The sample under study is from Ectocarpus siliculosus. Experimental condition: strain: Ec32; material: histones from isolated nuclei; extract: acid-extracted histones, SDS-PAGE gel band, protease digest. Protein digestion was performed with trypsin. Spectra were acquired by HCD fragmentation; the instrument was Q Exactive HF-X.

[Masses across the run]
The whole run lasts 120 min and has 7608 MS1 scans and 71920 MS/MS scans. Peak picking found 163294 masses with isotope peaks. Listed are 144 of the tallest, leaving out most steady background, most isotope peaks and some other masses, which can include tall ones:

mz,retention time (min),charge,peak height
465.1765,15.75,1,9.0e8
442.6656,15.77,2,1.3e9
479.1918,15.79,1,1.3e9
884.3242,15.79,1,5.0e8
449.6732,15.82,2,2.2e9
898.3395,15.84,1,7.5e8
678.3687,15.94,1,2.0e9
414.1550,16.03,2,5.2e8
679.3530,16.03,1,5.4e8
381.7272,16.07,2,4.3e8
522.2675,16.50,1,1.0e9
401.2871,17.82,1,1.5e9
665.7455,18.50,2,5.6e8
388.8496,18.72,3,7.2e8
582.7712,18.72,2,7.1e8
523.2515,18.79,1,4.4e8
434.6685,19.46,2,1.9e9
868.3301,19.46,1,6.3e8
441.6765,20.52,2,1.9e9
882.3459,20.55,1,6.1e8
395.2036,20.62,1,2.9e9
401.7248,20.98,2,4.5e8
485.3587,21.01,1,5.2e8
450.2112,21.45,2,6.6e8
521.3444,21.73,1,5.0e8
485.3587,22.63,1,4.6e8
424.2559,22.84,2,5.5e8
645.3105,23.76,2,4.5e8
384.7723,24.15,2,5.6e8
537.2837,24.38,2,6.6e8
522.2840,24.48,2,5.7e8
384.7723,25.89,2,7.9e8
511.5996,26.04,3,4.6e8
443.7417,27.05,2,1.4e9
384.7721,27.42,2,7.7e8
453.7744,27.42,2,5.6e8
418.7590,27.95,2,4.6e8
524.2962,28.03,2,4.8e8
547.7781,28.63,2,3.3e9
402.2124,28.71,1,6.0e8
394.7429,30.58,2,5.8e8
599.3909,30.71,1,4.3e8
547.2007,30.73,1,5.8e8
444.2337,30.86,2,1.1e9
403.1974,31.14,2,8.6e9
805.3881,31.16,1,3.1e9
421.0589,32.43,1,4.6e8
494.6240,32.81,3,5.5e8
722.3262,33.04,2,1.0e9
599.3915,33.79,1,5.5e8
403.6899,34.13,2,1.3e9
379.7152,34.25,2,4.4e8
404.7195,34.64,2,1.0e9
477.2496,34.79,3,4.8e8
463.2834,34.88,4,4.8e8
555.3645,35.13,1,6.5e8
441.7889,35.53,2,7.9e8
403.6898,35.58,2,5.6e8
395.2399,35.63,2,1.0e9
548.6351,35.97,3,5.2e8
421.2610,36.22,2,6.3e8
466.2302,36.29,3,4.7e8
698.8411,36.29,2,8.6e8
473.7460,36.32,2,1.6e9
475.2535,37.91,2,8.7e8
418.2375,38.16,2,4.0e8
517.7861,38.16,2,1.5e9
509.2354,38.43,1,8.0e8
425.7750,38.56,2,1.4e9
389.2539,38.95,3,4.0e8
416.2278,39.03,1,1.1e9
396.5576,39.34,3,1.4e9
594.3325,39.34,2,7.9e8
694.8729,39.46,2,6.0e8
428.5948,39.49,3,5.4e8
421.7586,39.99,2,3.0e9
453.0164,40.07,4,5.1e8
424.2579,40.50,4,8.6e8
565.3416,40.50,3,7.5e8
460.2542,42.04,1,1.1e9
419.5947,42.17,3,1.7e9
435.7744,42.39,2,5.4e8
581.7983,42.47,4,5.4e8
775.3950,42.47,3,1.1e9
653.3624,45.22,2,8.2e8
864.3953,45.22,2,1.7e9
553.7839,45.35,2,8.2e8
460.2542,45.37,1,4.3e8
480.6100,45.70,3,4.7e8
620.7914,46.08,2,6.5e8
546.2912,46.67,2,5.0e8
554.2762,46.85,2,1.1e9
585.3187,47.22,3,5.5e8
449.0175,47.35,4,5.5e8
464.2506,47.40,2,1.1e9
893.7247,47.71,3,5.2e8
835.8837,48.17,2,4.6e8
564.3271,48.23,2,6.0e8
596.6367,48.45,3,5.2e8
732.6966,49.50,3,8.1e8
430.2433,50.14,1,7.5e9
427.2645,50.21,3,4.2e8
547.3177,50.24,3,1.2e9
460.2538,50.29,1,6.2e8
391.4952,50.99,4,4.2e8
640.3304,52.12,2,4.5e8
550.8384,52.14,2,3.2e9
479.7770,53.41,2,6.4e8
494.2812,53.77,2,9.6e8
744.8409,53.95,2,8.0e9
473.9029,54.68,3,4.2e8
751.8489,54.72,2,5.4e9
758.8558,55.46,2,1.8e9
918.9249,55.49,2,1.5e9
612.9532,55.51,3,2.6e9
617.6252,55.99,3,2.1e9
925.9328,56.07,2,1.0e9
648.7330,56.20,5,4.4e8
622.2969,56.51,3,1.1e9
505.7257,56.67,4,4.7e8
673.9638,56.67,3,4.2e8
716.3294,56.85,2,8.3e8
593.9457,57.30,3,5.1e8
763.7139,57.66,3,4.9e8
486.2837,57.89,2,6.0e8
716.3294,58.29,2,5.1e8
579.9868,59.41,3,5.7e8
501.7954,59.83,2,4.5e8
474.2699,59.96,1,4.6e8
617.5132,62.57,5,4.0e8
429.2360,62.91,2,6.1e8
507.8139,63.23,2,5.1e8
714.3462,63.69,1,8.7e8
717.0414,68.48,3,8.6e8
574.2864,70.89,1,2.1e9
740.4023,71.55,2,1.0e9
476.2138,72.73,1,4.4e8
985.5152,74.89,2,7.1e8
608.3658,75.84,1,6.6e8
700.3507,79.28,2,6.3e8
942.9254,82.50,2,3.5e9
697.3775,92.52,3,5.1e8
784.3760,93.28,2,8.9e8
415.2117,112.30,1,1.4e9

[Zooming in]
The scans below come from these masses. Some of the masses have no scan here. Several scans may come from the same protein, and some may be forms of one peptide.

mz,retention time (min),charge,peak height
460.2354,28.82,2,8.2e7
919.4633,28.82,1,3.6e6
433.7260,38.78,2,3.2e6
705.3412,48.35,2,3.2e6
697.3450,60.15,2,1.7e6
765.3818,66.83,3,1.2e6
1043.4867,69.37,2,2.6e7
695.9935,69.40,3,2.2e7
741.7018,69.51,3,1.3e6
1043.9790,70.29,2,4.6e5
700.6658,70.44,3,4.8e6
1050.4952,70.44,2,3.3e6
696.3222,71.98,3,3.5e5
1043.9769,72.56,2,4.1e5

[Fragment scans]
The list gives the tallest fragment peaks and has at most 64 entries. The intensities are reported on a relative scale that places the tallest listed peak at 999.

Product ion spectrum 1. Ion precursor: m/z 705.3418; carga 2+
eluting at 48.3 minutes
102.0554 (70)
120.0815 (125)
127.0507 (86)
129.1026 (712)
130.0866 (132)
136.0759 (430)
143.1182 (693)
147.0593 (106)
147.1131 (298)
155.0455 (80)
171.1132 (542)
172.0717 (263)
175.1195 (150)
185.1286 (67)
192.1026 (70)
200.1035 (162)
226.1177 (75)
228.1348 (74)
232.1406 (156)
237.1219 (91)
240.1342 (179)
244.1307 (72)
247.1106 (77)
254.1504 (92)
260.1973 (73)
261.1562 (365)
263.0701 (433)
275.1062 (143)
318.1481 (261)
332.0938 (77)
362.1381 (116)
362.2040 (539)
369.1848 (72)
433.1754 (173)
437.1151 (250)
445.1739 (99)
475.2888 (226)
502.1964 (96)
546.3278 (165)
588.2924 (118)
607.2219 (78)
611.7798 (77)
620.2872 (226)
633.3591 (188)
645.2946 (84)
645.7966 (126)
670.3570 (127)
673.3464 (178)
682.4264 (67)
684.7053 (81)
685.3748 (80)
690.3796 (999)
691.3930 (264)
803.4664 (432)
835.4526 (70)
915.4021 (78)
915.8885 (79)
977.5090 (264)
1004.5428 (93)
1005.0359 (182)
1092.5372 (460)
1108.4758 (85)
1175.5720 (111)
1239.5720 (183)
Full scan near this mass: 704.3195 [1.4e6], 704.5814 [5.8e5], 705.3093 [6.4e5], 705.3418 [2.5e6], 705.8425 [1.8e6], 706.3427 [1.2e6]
Suggested sequence: AVM(ox)DC(pam)LGSALTNK
Assignment confidence: 90%
Source protein: Serine hydroxymethyltransferase (SHMT2, D8LFD6)
Interpreted peaks: 129.1026 y1-H2O+ | 130.0866 y1-NH3+ | 143.1182 a2+ | 147.1131 y1+ | 171.1132 b2+ | 185.1286 internal-AL | 244.1307 y2-NH3+ | 247.1106 internal-VM(ox) | 254.1504 b3-CH4SO+ | 261.1562 y2+ | 263.0701 internal-M(ox)D | 318.1481 b3+ | 362.1381 internal-VM(ox)D | 362.2040 y3+ | 433.1754 b4+ | 437.1151 internal-M(ox)DC(pam) | 475.2888 y4+ | 546.3278 y5+ | 588.2924 y11-CH4SO++ | 607.2219 b5+ | 611.7798 y11-NH3++ | 620.2872 y11++ | 633.3591 y6+ | 673.3464 y7-NH3+ | 690.3796 y7+ | 803.4664 y8+ | 977.5090 y9+ | 1092.5372 y10+ | 1175.5720 y11-CH4SO+ | 1239.5720 y11+

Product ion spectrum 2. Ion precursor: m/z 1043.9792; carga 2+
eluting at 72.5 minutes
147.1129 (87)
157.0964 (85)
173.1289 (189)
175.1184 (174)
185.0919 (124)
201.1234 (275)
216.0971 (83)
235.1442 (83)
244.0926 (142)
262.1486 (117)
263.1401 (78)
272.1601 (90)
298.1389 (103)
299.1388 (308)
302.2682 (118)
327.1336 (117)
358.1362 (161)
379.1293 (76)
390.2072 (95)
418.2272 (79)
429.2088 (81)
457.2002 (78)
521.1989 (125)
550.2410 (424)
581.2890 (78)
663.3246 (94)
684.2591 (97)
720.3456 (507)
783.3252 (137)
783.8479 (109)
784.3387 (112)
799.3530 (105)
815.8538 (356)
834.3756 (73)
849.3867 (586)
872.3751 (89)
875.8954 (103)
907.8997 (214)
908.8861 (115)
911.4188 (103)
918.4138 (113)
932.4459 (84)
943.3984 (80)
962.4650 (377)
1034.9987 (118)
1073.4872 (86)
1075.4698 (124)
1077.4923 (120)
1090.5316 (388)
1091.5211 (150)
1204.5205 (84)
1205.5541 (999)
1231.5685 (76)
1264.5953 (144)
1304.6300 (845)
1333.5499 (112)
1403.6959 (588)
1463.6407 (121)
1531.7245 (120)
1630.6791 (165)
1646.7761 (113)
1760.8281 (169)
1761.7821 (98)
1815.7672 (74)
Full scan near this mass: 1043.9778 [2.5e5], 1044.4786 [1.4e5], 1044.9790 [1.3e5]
Suggested sequence: YYGGN(deam)QVVDQIEGLC(cam)QSR
Assignment confidence: 90%
Not ruled out: YYGGNQ(deam)VVDQIEGLC(cam)QSR (confidence 10%)
The doubt is over which residue is modified.
Source protein: Serine hydroxymethyltransferase (SHMT2, D8LFD6)
Interpreted peaks (top candidate): 175.1184 y1+ | 216.0971 internal-QS | 244.0926 internal-N(deam)Q | 262.1486 y2+ | 299.1388 a2+ | 327.1336 b2+ | 358.1362 internal-GGN(deam)Q | 390.2072 y3+ | 550.2410 y4+ | 663.3246 y5+ | 684.2591 b6+ | 720.3456 y6+ | 783.3252 b7+ | 849.3867 y7+ | 962.4650 y8+ | 1073.4872 y9-NH3+ | 1090.5316 y9+ | 1205.5541 y10+ | 1304.6300 y11+ | 1403.6959 y12+ | 1531.7245 y13+ | 1646.7761 y14+ | 1760.8281 y16+

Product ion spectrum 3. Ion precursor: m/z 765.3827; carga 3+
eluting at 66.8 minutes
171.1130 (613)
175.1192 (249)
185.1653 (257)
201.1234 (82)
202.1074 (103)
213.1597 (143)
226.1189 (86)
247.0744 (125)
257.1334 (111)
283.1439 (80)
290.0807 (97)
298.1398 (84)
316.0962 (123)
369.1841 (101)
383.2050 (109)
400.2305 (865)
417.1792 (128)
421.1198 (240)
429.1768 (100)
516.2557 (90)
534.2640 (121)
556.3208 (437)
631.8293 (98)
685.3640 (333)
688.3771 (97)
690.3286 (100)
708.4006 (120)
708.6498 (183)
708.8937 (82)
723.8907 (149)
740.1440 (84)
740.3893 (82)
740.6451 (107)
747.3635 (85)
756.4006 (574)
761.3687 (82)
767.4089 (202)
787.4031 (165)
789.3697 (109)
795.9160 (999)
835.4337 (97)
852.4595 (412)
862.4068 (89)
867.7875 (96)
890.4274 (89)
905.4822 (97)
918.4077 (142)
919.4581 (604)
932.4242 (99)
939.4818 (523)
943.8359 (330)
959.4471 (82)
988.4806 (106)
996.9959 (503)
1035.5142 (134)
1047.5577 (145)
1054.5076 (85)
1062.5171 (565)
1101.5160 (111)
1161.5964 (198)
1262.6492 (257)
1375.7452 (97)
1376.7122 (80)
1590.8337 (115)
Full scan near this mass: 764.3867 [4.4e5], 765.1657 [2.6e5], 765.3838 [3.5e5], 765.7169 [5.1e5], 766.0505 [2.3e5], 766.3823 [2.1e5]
Suggested sequence: AVMDC(pam)LGSALTNKYAEGVPGAR
Assignment confidence: 90%
Source protein: Serine hydroxymethyltransferase (SHMT2, D8LFD6)
Interpreted peaks: 171.1130 b2+ | 175.1192 y1+ | 226.1189 internal-PGA | 247.0744 internal-MD | 290.0807 internal-DC(pam) | 383.2050 y4-NH3+ | 400.2305 y4+ | 417.1792 b4+ | 421.1198 internal-MDC(pam) | 556.3208 y6+ | 631.8293 y12++ | 685.3640 y7+ | 688.3771 y13++ | 723.8907 y14++ | 756.4006 y8+ | 767.4089 y15++ | 787.4031 y16-NH3++ | 795.9160 y16++ | 852.4595 y17++ | 919.4581 y9+ | 939.4818 y18++ | 988.4806 y19-NH3++ | 996.9959 y19++ | 1047.5577 y10+ | 1062.5171 y20++ | 1161.5964 y11+ | 1262.6492 y12+ | 1375.7452 y13+ | 1590.8337 y16+

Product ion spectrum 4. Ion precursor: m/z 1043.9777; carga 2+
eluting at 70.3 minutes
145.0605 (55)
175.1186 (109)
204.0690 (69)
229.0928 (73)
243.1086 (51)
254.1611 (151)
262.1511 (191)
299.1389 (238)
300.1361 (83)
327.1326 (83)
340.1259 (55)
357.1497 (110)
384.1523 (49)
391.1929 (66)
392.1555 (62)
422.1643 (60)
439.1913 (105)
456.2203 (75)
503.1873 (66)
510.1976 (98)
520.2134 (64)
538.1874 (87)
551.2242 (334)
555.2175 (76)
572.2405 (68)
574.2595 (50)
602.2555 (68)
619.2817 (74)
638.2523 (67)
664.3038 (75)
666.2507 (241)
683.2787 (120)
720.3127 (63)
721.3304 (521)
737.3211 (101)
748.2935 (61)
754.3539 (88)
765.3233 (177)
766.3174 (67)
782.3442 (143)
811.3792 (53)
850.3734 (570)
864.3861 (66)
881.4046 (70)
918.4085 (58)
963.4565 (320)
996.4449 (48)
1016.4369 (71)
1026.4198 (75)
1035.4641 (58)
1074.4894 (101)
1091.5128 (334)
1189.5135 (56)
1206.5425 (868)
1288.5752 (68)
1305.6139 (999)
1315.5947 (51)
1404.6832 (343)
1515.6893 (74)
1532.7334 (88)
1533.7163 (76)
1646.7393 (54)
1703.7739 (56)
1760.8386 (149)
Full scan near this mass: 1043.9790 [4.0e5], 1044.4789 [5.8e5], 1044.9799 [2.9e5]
The same precursor as scan 2, but 2 min earlier. A modification may sit on another residue here, which would move the fragments between the two sites. Recurring here: scan 2's b2+, y1+, y2+ and y16+.
Suggested sequence: YYGGNQVVDQIEGLC(cam)Q(deam)SR
Assignment confidence: 99%
Source protein: Serine hydroxymethyltransferase (SHMT2, D8LFD6)
Interpreted peaks: 175.1186 y1+ | 229.0928 internal-GGN | 243.1086 internal-NQ | 262.1511 y2+ | 299.1389 a2+ | 327.1326 b2+ | 357.1497 internal-GGNQ | 384.1523 b3+ | 391.1929 y3+ | 392.1555 internal-YGGN | 538.1874 b5-NH3+ | 551.2242 y4+ | 555.2175 b5+ | 664.3038 y5+ | 666.2507 b6-NH3+ | 683.2787 b6+ | 721.3304 y6+ | 754.3539 a7+ | 765.3233 b7-NH3+ | 782.3442 b7+ | 850.3734 y7+ | 864.3861 b8-NH3+ | 881.4046 b8+ | 963.4565 y8+ | 996.4449 b9+ | 1035.4641 p-NH3++ | 1074.4894 y9-NH3+ | 1091.5128 y9+ | 1189.5135 y10-NH3+ | 1206.5425 y10+ | 1288.5752 y11-NH3+ | 1305.6139 y11+ | 1404.6832 y12+ | 1515.6893 y13-NH3+ | 1532.7334 y13+ | 1760.8386 y16+

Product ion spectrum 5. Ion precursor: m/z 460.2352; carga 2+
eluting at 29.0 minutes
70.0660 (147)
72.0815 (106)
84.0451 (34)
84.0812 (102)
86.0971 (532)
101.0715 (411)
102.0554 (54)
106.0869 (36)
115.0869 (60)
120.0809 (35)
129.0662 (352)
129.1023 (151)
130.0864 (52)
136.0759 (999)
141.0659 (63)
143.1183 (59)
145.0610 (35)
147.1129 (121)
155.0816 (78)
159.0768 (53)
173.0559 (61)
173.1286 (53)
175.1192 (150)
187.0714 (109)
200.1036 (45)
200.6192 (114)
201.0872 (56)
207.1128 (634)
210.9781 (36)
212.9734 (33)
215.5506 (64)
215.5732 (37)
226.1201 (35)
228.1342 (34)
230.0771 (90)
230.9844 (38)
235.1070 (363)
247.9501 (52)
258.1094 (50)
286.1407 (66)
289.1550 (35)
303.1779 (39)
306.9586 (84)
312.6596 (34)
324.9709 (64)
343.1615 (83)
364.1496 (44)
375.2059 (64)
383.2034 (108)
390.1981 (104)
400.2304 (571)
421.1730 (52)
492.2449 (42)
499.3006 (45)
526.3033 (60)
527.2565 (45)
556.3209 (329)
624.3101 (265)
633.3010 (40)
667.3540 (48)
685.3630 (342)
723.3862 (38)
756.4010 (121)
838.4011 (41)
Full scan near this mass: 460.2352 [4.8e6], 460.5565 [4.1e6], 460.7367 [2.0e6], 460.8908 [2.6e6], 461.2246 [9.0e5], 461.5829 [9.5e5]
Relative to scan 3, the neutral mass is about 1374.67 Da lighter. Recurring here: that scan's y1+, y4+, y6+, y7+ and y8+.
Suggested sequence: YAEGVPGAR
Assignment confidence: 99%
Source protein: Serine hydroxymethyltransferase (SHMT2, D8LFD6)
Interpreted peaks: 70.0660 Imm-P | 72.0815 Imm-V | 84.0451 Imm-E-H2O | 101.0715 internal-GA-CO | 102.0554 Imm-E | 129.0662 internal-GA | 136.0759 Imm-Y | 155.0816 internal-PG | 159.0768 internal-EG-CO | 175.1192 y1+ | 187.0714 internal-EG | 200.6192 y4++ | 201.0872 internal-AE | 207.1128 a2+ | 226.1201 internal-PGA | 235.1070 b2+ | 258.1094 internal-AEG | 286.1407 internal-EGV | 303.1779 y3+ | 364.1496 b3+ | 383.2034 y4-NH3+ | 400.2304 y4+ | 421.1730 b4+ | 499.3006 y5+ | 556.3209 y6+ | 667.3540 y7-H2O+ | 685.3630 y7+ | 756.4010 y8+

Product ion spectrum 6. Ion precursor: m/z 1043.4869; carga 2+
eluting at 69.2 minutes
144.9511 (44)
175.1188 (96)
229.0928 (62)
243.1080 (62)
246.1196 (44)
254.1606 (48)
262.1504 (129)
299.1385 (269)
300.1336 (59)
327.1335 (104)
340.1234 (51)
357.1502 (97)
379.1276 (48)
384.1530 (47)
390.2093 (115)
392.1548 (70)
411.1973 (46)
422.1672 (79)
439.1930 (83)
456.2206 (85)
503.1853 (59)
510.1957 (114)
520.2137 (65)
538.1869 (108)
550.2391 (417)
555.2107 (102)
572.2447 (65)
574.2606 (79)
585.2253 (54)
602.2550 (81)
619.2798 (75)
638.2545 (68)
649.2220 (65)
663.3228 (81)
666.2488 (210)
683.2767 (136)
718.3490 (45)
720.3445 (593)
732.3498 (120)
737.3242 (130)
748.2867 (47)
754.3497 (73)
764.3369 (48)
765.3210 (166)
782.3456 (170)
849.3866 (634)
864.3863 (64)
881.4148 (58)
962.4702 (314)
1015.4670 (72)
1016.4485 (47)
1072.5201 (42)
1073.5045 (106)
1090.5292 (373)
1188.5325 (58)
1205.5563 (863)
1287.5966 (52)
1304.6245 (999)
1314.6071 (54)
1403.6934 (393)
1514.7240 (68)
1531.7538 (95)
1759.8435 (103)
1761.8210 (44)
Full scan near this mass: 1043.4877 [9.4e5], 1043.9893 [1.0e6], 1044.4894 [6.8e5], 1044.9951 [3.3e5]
Relative to scan 4, this peptide measures about 0.98 Da lighter. Recurring here: scan 4's b2+, b3+, b6+, b7+, b8+, y1+ and y2+. Moved by the same mass: scan 4's y3+ to 390.2093, y4+ to 550.2391, y5+ to 663.3228, y6+ to 720.3445, y7+ to 849.3866.
Suggested sequence: YYGGNQVVDQIEGLC(cam)QSR
Assignment confidence: 99%
Source protein: Serine hydroxymethyltransferase (SHMT2, D8LFD6)
Interpreted peaks: 175.1188 y1+ | 229.0928 internal-GGN | 243.1080 internal-NQ | 262.1504 y2+ | 299.1385 a2+ | 327.1335 b2+ | 357.1502 internal-GGNQ | 384.1530 b3+ | 390.2093 y3+ | 392.1548 internal-YGGN | 538.1869 b5-NH3+ | 550.2391 y4+ | 663.3228 y5+ | 666.2488 b6-NH3+ | 683.2767 b6+ | 720.3445 y6+ | 754.3497 a7+ | 764.3369 b7-H2O+ | 765.3210 b7-NH3+ | 782.3456 b7+ | 849.3866 y7+ | 864.3863 b8-NH3+ | 881.4148 b8+ | 962.4702 y8+ | 1072.5201 y9-H2O+ | 1073.5045 y9-NH3+ | 1090.5292 y9+ | 1188.5325 y10-NH3+ | 1205.5563 y10+ | 1287.5966 y11-NH3+ | 1304.6245 y11+ | 1403.6934 y12+ | 1514.7240 y13-NH3+ | 1531.7538 y13+ | 1759.8435 y16+

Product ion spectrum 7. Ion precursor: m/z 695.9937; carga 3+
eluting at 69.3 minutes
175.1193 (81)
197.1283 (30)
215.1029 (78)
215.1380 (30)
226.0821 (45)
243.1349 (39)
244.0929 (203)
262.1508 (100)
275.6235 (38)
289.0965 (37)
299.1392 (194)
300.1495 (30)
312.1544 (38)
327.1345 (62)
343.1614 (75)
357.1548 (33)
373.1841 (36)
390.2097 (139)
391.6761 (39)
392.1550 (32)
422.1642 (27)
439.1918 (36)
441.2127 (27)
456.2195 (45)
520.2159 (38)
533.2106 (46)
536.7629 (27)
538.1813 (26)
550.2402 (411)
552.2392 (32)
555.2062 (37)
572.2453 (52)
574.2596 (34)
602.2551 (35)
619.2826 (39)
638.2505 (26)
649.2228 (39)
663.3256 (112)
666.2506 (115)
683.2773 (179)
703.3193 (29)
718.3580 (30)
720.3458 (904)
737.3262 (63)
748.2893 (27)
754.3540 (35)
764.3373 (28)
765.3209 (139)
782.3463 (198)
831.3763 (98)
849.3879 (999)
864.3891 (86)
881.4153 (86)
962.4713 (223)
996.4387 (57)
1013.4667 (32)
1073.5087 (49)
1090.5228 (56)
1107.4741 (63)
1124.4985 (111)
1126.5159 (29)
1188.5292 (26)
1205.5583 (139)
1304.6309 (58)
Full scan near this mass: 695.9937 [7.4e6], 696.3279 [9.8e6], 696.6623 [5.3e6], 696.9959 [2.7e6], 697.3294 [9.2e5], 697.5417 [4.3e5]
The same neutral mass as scan 6, at another charge and at about the same time. The peaks in common include scan 6's y4+, y5+, y6+, y7+, y8+, y9+, y10+ and y11+.
Suggested sequence: YYGGNQVVDQIEGLC(cam)QSR
Assignment confidence: 99%
Source protein: Serine hydroxymethyltransferase (SHMT2, D8LFD6)
Interpreted peaks: 175.1193 y1+ | 215.1029 internal-VD | 215.1380 internal-IE-CO | 243.1349 internal-IE | 244.0929 internal-DQ | 262.1508 y2+ | 275.6235 y4++ | 289.0965 internal-C(cam)Q | 299.1392 a2+ | 327.1345 b2+ | 343.1614 internal-VDQ | 373.1841 y3-NH3+ | 390.2097 y3+ | 392.1550 internal-YGGN | 533.2106 y4-NH3+ | 536.7629 y9-H2O++ | 550.2402 y4+ | 663.3256 y5+ | 666.2506 b6-NH3+ | 683.2773 b6+ | 703.3193 y6-NH3+ | 720.3458 y6+ | 754.3540 a7+ | 764.3373 b7-H2O+ | 765.3209 b7-NH3+ | 782.3463 b7+ | 831.3763 y7-H2O+ | 849.3879 y7+ | 864.3891 b8-NH3+ | 881.4153 b8+ | 962.4713 y8+ | 996.4387 b9+ | 1073.5087 y9-NH3+ | 1090.5228 y9+ | 1107.4741 b10-NH3+ | 1124.4985 b10+ | 1188.5292 y10-NH3+ | 1205.5583 y10+ | 1304.6309 y11+

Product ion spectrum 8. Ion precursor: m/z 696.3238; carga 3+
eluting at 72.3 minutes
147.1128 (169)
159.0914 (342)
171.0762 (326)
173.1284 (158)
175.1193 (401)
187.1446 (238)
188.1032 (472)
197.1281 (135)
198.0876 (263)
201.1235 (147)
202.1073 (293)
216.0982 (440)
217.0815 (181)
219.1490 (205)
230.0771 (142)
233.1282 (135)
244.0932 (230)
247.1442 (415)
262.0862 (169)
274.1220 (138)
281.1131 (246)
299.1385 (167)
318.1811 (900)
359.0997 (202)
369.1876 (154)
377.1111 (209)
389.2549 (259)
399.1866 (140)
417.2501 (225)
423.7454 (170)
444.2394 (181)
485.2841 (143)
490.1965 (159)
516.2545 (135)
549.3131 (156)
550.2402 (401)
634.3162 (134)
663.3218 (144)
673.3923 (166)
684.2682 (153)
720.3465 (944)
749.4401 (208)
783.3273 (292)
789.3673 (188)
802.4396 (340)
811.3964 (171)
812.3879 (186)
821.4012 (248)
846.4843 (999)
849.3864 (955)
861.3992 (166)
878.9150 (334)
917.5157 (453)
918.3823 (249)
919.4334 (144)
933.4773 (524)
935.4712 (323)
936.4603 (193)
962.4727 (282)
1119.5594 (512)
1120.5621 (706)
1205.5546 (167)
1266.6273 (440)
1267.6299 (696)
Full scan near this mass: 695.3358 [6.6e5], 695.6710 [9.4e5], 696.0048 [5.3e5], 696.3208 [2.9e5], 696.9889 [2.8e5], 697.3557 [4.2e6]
Same neutral mass as scan 2, in a different charge state and at about the same time. The peaks in common include scan 2's b7+, y1+, y4+, y5+, y6+, y7+, y8+ and y10+.
Suggested sequence: YYGGN(deam)QVVDQIEGLC(cam)QSR
Assignment confidence: 60%
Not ruled out: YYGGNQ(deam)VVDQIEGLC(cam)QSR (confidence 35%)
The doubt is over which residue is modified.
Source protein: Serine hydroxymethyltransferase (SHMT2, D8LFD6)
Interpreted peaks (top candidate): 175.1193 y1+ | 230.0771 internal-GGN(deam) | 299.1385 a2+ | 550.2402 y4+ | 663.3218 y5+ | 684.2682 b6+ | 720.3465 y6+ | 783.3273 b7+ | 849.3864 y7+ | 962.4727 y8+ | 1205.5546 y10+

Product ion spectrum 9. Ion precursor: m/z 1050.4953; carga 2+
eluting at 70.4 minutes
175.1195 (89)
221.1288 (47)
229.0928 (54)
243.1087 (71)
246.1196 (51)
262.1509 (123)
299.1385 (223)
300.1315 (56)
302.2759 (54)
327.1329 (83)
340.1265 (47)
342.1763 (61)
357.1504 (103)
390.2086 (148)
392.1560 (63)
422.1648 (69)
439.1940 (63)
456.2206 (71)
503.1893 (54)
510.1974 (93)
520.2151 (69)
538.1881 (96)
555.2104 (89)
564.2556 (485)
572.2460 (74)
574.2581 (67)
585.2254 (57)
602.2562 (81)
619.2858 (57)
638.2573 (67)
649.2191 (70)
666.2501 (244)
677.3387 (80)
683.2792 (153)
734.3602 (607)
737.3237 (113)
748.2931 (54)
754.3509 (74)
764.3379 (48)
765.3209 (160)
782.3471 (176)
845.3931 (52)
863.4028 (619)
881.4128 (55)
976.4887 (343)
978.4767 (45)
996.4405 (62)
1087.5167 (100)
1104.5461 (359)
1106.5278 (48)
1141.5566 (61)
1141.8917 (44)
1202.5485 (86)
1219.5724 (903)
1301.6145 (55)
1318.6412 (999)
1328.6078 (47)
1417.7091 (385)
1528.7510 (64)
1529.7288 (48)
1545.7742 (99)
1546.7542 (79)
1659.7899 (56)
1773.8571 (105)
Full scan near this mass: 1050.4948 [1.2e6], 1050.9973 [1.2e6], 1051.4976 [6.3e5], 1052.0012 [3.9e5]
Against scan 7, the neutral mass is about 14.02 Da heavier. Recurring here: that scan's b2+, b6+, b7+, b8+ and b9+. Shifted by that mass: scan 7's y4+ to 564.2556, y5+ to 677.3387, y6+ to 734.3602, y7+ to 863.4028, y8+ to 976.4887.
Suggested sequence: YYGGNQVVDQIEGLC(cam)QSR(me)
Assignment confidence: 99%
Source protein: Serine hydroxymethyltransferase (SHMT2, D8LFD6)
Interpreted peaks: 229.0928 internal-GGN | 243.1087 internal-NQ | 299.1385 a2+ | 300.1315 internal-GNQ | 327.1329 b2+ | 342.1763 internal-NQV | 357.1504 internal-GGNQ | 392.1560 internal-YGGN | 538.1881 b5-NH3+ | 564.2556 y4+ | 666.2501 b6-NH3+ | 677.3387 y5+ | 683.2792 b6+ | 734.3602 y6+ | 754.3509 a7+ | 764.3379 b7-H2O+ | 765.3209 b7-NH3+ | 782.3471 b7+ | 845.3931 y7-H2O+ | 863.4028 y7+ | 881.4128 b8+ | 976.4887 y8+ | 996.4405 b9+ | 1087.5167 y9-NH3+ | 1104.5461 y9+ | 1202.5485 y10-NH3+ | 1219.5724 y10+ | 1301.6145 y11-NH3+ | 1318.6412 y11+ | 1417.7091 y12+ | 1528.7510 y13-NH3+ | 1545.7742 y13+ | 1773.8571 y16+

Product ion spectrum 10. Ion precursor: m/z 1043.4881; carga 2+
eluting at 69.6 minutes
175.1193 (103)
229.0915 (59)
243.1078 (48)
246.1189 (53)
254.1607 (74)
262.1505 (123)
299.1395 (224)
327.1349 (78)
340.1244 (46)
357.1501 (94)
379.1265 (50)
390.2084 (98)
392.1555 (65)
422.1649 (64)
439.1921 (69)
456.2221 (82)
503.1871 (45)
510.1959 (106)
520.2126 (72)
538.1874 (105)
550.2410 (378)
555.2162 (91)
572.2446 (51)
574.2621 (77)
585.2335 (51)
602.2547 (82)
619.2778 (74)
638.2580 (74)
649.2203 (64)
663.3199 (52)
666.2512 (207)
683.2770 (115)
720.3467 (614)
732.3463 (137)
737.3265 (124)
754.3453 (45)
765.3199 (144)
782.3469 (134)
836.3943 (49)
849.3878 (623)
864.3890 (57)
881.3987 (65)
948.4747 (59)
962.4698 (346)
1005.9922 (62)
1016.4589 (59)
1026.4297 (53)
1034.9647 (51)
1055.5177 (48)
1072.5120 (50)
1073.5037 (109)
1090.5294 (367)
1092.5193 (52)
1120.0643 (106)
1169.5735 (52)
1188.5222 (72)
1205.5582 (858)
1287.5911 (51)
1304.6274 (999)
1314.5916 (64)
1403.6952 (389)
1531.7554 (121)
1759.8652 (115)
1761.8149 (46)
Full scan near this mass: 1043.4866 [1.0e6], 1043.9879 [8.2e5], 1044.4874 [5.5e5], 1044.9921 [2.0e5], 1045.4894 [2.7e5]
The same neutral mass as scan 7, in a different charge state and at about the same time. Recurring here: scan 7's y4+, y5+, y6+, y7+, y8+, y9+, y10+ and y11+.
Suggested sequence: YYGGNQVVDQIEGLC(cam)QSR
Assignment confidence: 99%
Source protein: Serine hydroxymethyltransferase (SHMT2, D8LFD6)
Interpreted peaks: 175.1193 y1+ | 229.0915 internal-GGN | 243.1078 internal-NQ | 262.1505 y2+ | 299.1395 a2+ | 327.1349 b2+ | 357.1501 internal-GGNQ | 390.2084 y3+ | 392.1555 internal-YGGN | 538.1874 b5-NH3+ | 550.2410 y4+ | 555.2162 b5+ | 663.3199 y5+ | 666.2512 b6-NH3+ | 683.2770 b6+ | 720.3467 y6+ | 765.3199 b7-NH3+ | 782.3469 b7+ | 849.3878 y7+ | 864.3890 b8-NH3+ | 962.4698 y8+ | 1034.9647 p-NH3++ | 1072.5120 y9-H2O+ | 1073.5037 y9-NH3+ | 1090.5294 y9+ | 1188.5222 y10-NH3+ | 1205.5582 y10+ | 1287.5911 y11-NH3+ | 1304.6274 y11+ | 1403.6952 y12+ | 1531.7554 y13+

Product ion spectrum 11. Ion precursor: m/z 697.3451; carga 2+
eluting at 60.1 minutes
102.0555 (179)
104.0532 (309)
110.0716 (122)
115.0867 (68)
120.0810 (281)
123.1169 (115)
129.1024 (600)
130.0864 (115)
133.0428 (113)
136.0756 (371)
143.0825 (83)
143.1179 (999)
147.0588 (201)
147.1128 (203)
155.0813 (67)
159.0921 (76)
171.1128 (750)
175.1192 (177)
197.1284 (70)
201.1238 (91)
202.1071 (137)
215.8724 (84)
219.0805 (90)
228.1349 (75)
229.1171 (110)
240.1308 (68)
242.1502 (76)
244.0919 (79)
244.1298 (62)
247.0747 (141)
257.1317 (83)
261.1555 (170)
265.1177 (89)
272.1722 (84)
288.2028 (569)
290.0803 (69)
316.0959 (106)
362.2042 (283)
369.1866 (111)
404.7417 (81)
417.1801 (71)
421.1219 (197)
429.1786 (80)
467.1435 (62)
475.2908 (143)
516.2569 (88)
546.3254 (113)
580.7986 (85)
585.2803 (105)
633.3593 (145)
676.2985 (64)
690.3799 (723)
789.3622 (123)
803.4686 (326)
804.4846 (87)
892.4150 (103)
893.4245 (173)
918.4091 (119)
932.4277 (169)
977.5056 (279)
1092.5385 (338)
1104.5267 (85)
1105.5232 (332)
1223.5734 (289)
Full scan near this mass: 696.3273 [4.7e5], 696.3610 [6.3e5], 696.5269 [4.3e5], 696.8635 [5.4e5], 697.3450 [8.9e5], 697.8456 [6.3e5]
Against scan 1, the neutral mass is about 15.99 Da lighter. Shared peaks include scan 1's y3+, y4+, y5+, y6+, y7+, y8+, y9+ and y10+. Shifted by that mass: scan 1's b4+ to 417.1801, y11+ to 1223.5734.
Suggested sequence: AVMDC(pam)LGSALTNK
Assignment confidence: 90%
Source protein: Serine hydroxymethyltransferase (SHMT2, D8LFD6)
Interpreted peaks: 104.0532 Imm-M | 129.1024 y1-H2O+ | 130.0864 y1-NH3+ | 143.1179 a2+ | 147.1128 y1+ | 171.1128 b2+ | 219.0805 internal-MD-CO | 244.1298 y2-NH3+ | 247.0747 internal-MD | 261.1555 y2+ | 290.0803 internal-DC(pam) | 362.2042 y3+ | 417.1801 b4+ | 421.1219 internal-MDC(pam) | 475.2908 y4+ | 546.3254 y5+ | 633.3593 y6+ | 690.3799 y7+ | 803.4686 y8+ | 977.5056 y9+ | 1092.5385 y10+ | 1223.5734 y11+

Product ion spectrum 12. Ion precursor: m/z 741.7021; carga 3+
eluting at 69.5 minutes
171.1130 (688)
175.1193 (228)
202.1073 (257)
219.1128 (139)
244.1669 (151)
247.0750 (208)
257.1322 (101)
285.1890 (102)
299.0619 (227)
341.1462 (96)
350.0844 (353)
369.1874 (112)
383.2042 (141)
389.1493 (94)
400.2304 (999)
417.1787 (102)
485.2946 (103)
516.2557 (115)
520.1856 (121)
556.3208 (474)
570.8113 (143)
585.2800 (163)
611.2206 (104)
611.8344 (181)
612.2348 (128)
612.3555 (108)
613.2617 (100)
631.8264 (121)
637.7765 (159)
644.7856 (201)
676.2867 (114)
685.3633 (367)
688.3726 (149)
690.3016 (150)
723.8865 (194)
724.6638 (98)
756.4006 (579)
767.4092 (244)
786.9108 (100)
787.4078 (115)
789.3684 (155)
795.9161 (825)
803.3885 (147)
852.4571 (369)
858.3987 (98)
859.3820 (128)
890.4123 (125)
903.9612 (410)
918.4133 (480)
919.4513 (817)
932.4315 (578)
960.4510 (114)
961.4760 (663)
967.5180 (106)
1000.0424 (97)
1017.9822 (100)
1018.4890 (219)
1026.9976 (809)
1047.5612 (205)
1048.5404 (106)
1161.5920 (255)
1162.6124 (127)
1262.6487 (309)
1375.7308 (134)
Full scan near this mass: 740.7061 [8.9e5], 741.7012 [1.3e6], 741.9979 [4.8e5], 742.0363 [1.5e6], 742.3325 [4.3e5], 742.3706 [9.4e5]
Relative to scan 3, this peptide measures about 71.04 Da lighter. Recurring here: that scan's y12+, y12++, y13+, y13++, y14++, y15++, y16++ and y17++. Shifted by that mass, divided by the ion's charge: scan 3's y18++ to 903.9612, y19++ to 961.4760, y20++ to 1026.9976.
Suggested sequence: AVMDCLGSALTNKYAEGVPGAR
Assignment confidence: 99%
Source protein: Serine hydroxymethyltransferase (SHMT2, D8LFD6)
Interpreted peaks: 171.1130 b2+ | 175.1193 y1+ | 247.0750 internal-MD | 350.0844 internal-MDC | 383.2042 y4-NH3+ | 389.1493 internal-DCLG | 400.2304 y4+ | 417.1787 b4+ | 520.1856 b5+ | 556.3208 y6+ | 631.8264 y12++ | 685.3633 y7+ | 688.3726 y13++ | 690.3016 b7+ | 723.8865 y14++ | 756.4006 y8+ | 767.4092 y15++ | 786.9108 y16-H2O++ | 787.4078 y16-NH3++ | 795.9161 y16++ | 852.4571 y17++ | 903.9612 y18++ | 961.4760 y19++ | 1017.9822 y20-H2O++ | 1018.4890 y20-NH3++ | 1026.9976 y20++ | 1047.5612 y10+ | 1161.5920 y11+ | 1262.6487 y12+ | 1375.7308 y13+

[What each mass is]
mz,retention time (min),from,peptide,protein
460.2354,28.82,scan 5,YAEGVPGAR,SHMT2
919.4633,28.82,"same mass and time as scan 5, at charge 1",YAEGVPGAR,SHMT2
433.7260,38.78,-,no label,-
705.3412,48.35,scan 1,AVM(ox)DC(pam)LGSALTNK,SHMT2
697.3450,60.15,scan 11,AVMDC(pam)LGSALTNK,SHMT2
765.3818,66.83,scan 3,AVMDC(pam)LGSALTNKYAEGVPGAR,SHMT2
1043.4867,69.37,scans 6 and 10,YYGGNQVVDQIEGLC(cam)QSR,SHMT2
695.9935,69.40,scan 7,YYGGNQVVDQIEGLC(cam)QSR,SHMT2
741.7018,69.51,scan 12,AVMDCLGSALTNKYAEGVPGAR,SHMT2
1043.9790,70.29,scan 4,YYGGNQVVDQIEGLC(cam)Q(deam)SR,SHMT2
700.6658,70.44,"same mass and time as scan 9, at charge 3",YYGGNQVVDQIEGLC(cam)QSR(me),SHMT2
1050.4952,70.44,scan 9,YYGGNQVVDQIEGLC(cam)QSR(me),SHMT2
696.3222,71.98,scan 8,YYGGN(deam)QVVDQIEGLC(cam)QSR (site uncertain),SHMT2
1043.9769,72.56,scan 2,YYGGN(deam)QVVDQIEGLC(cam)QSR (site uncertain),SHMT2

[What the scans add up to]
- Scans 1, 2, 3, 4, 5, 6, 7, 8, 9, 10, 11 and 12: 4 peptides of Serine hydroxymethyltransferase (SHMT2, D8LFD6). These scans cover residues 50-89 of its 471 residues.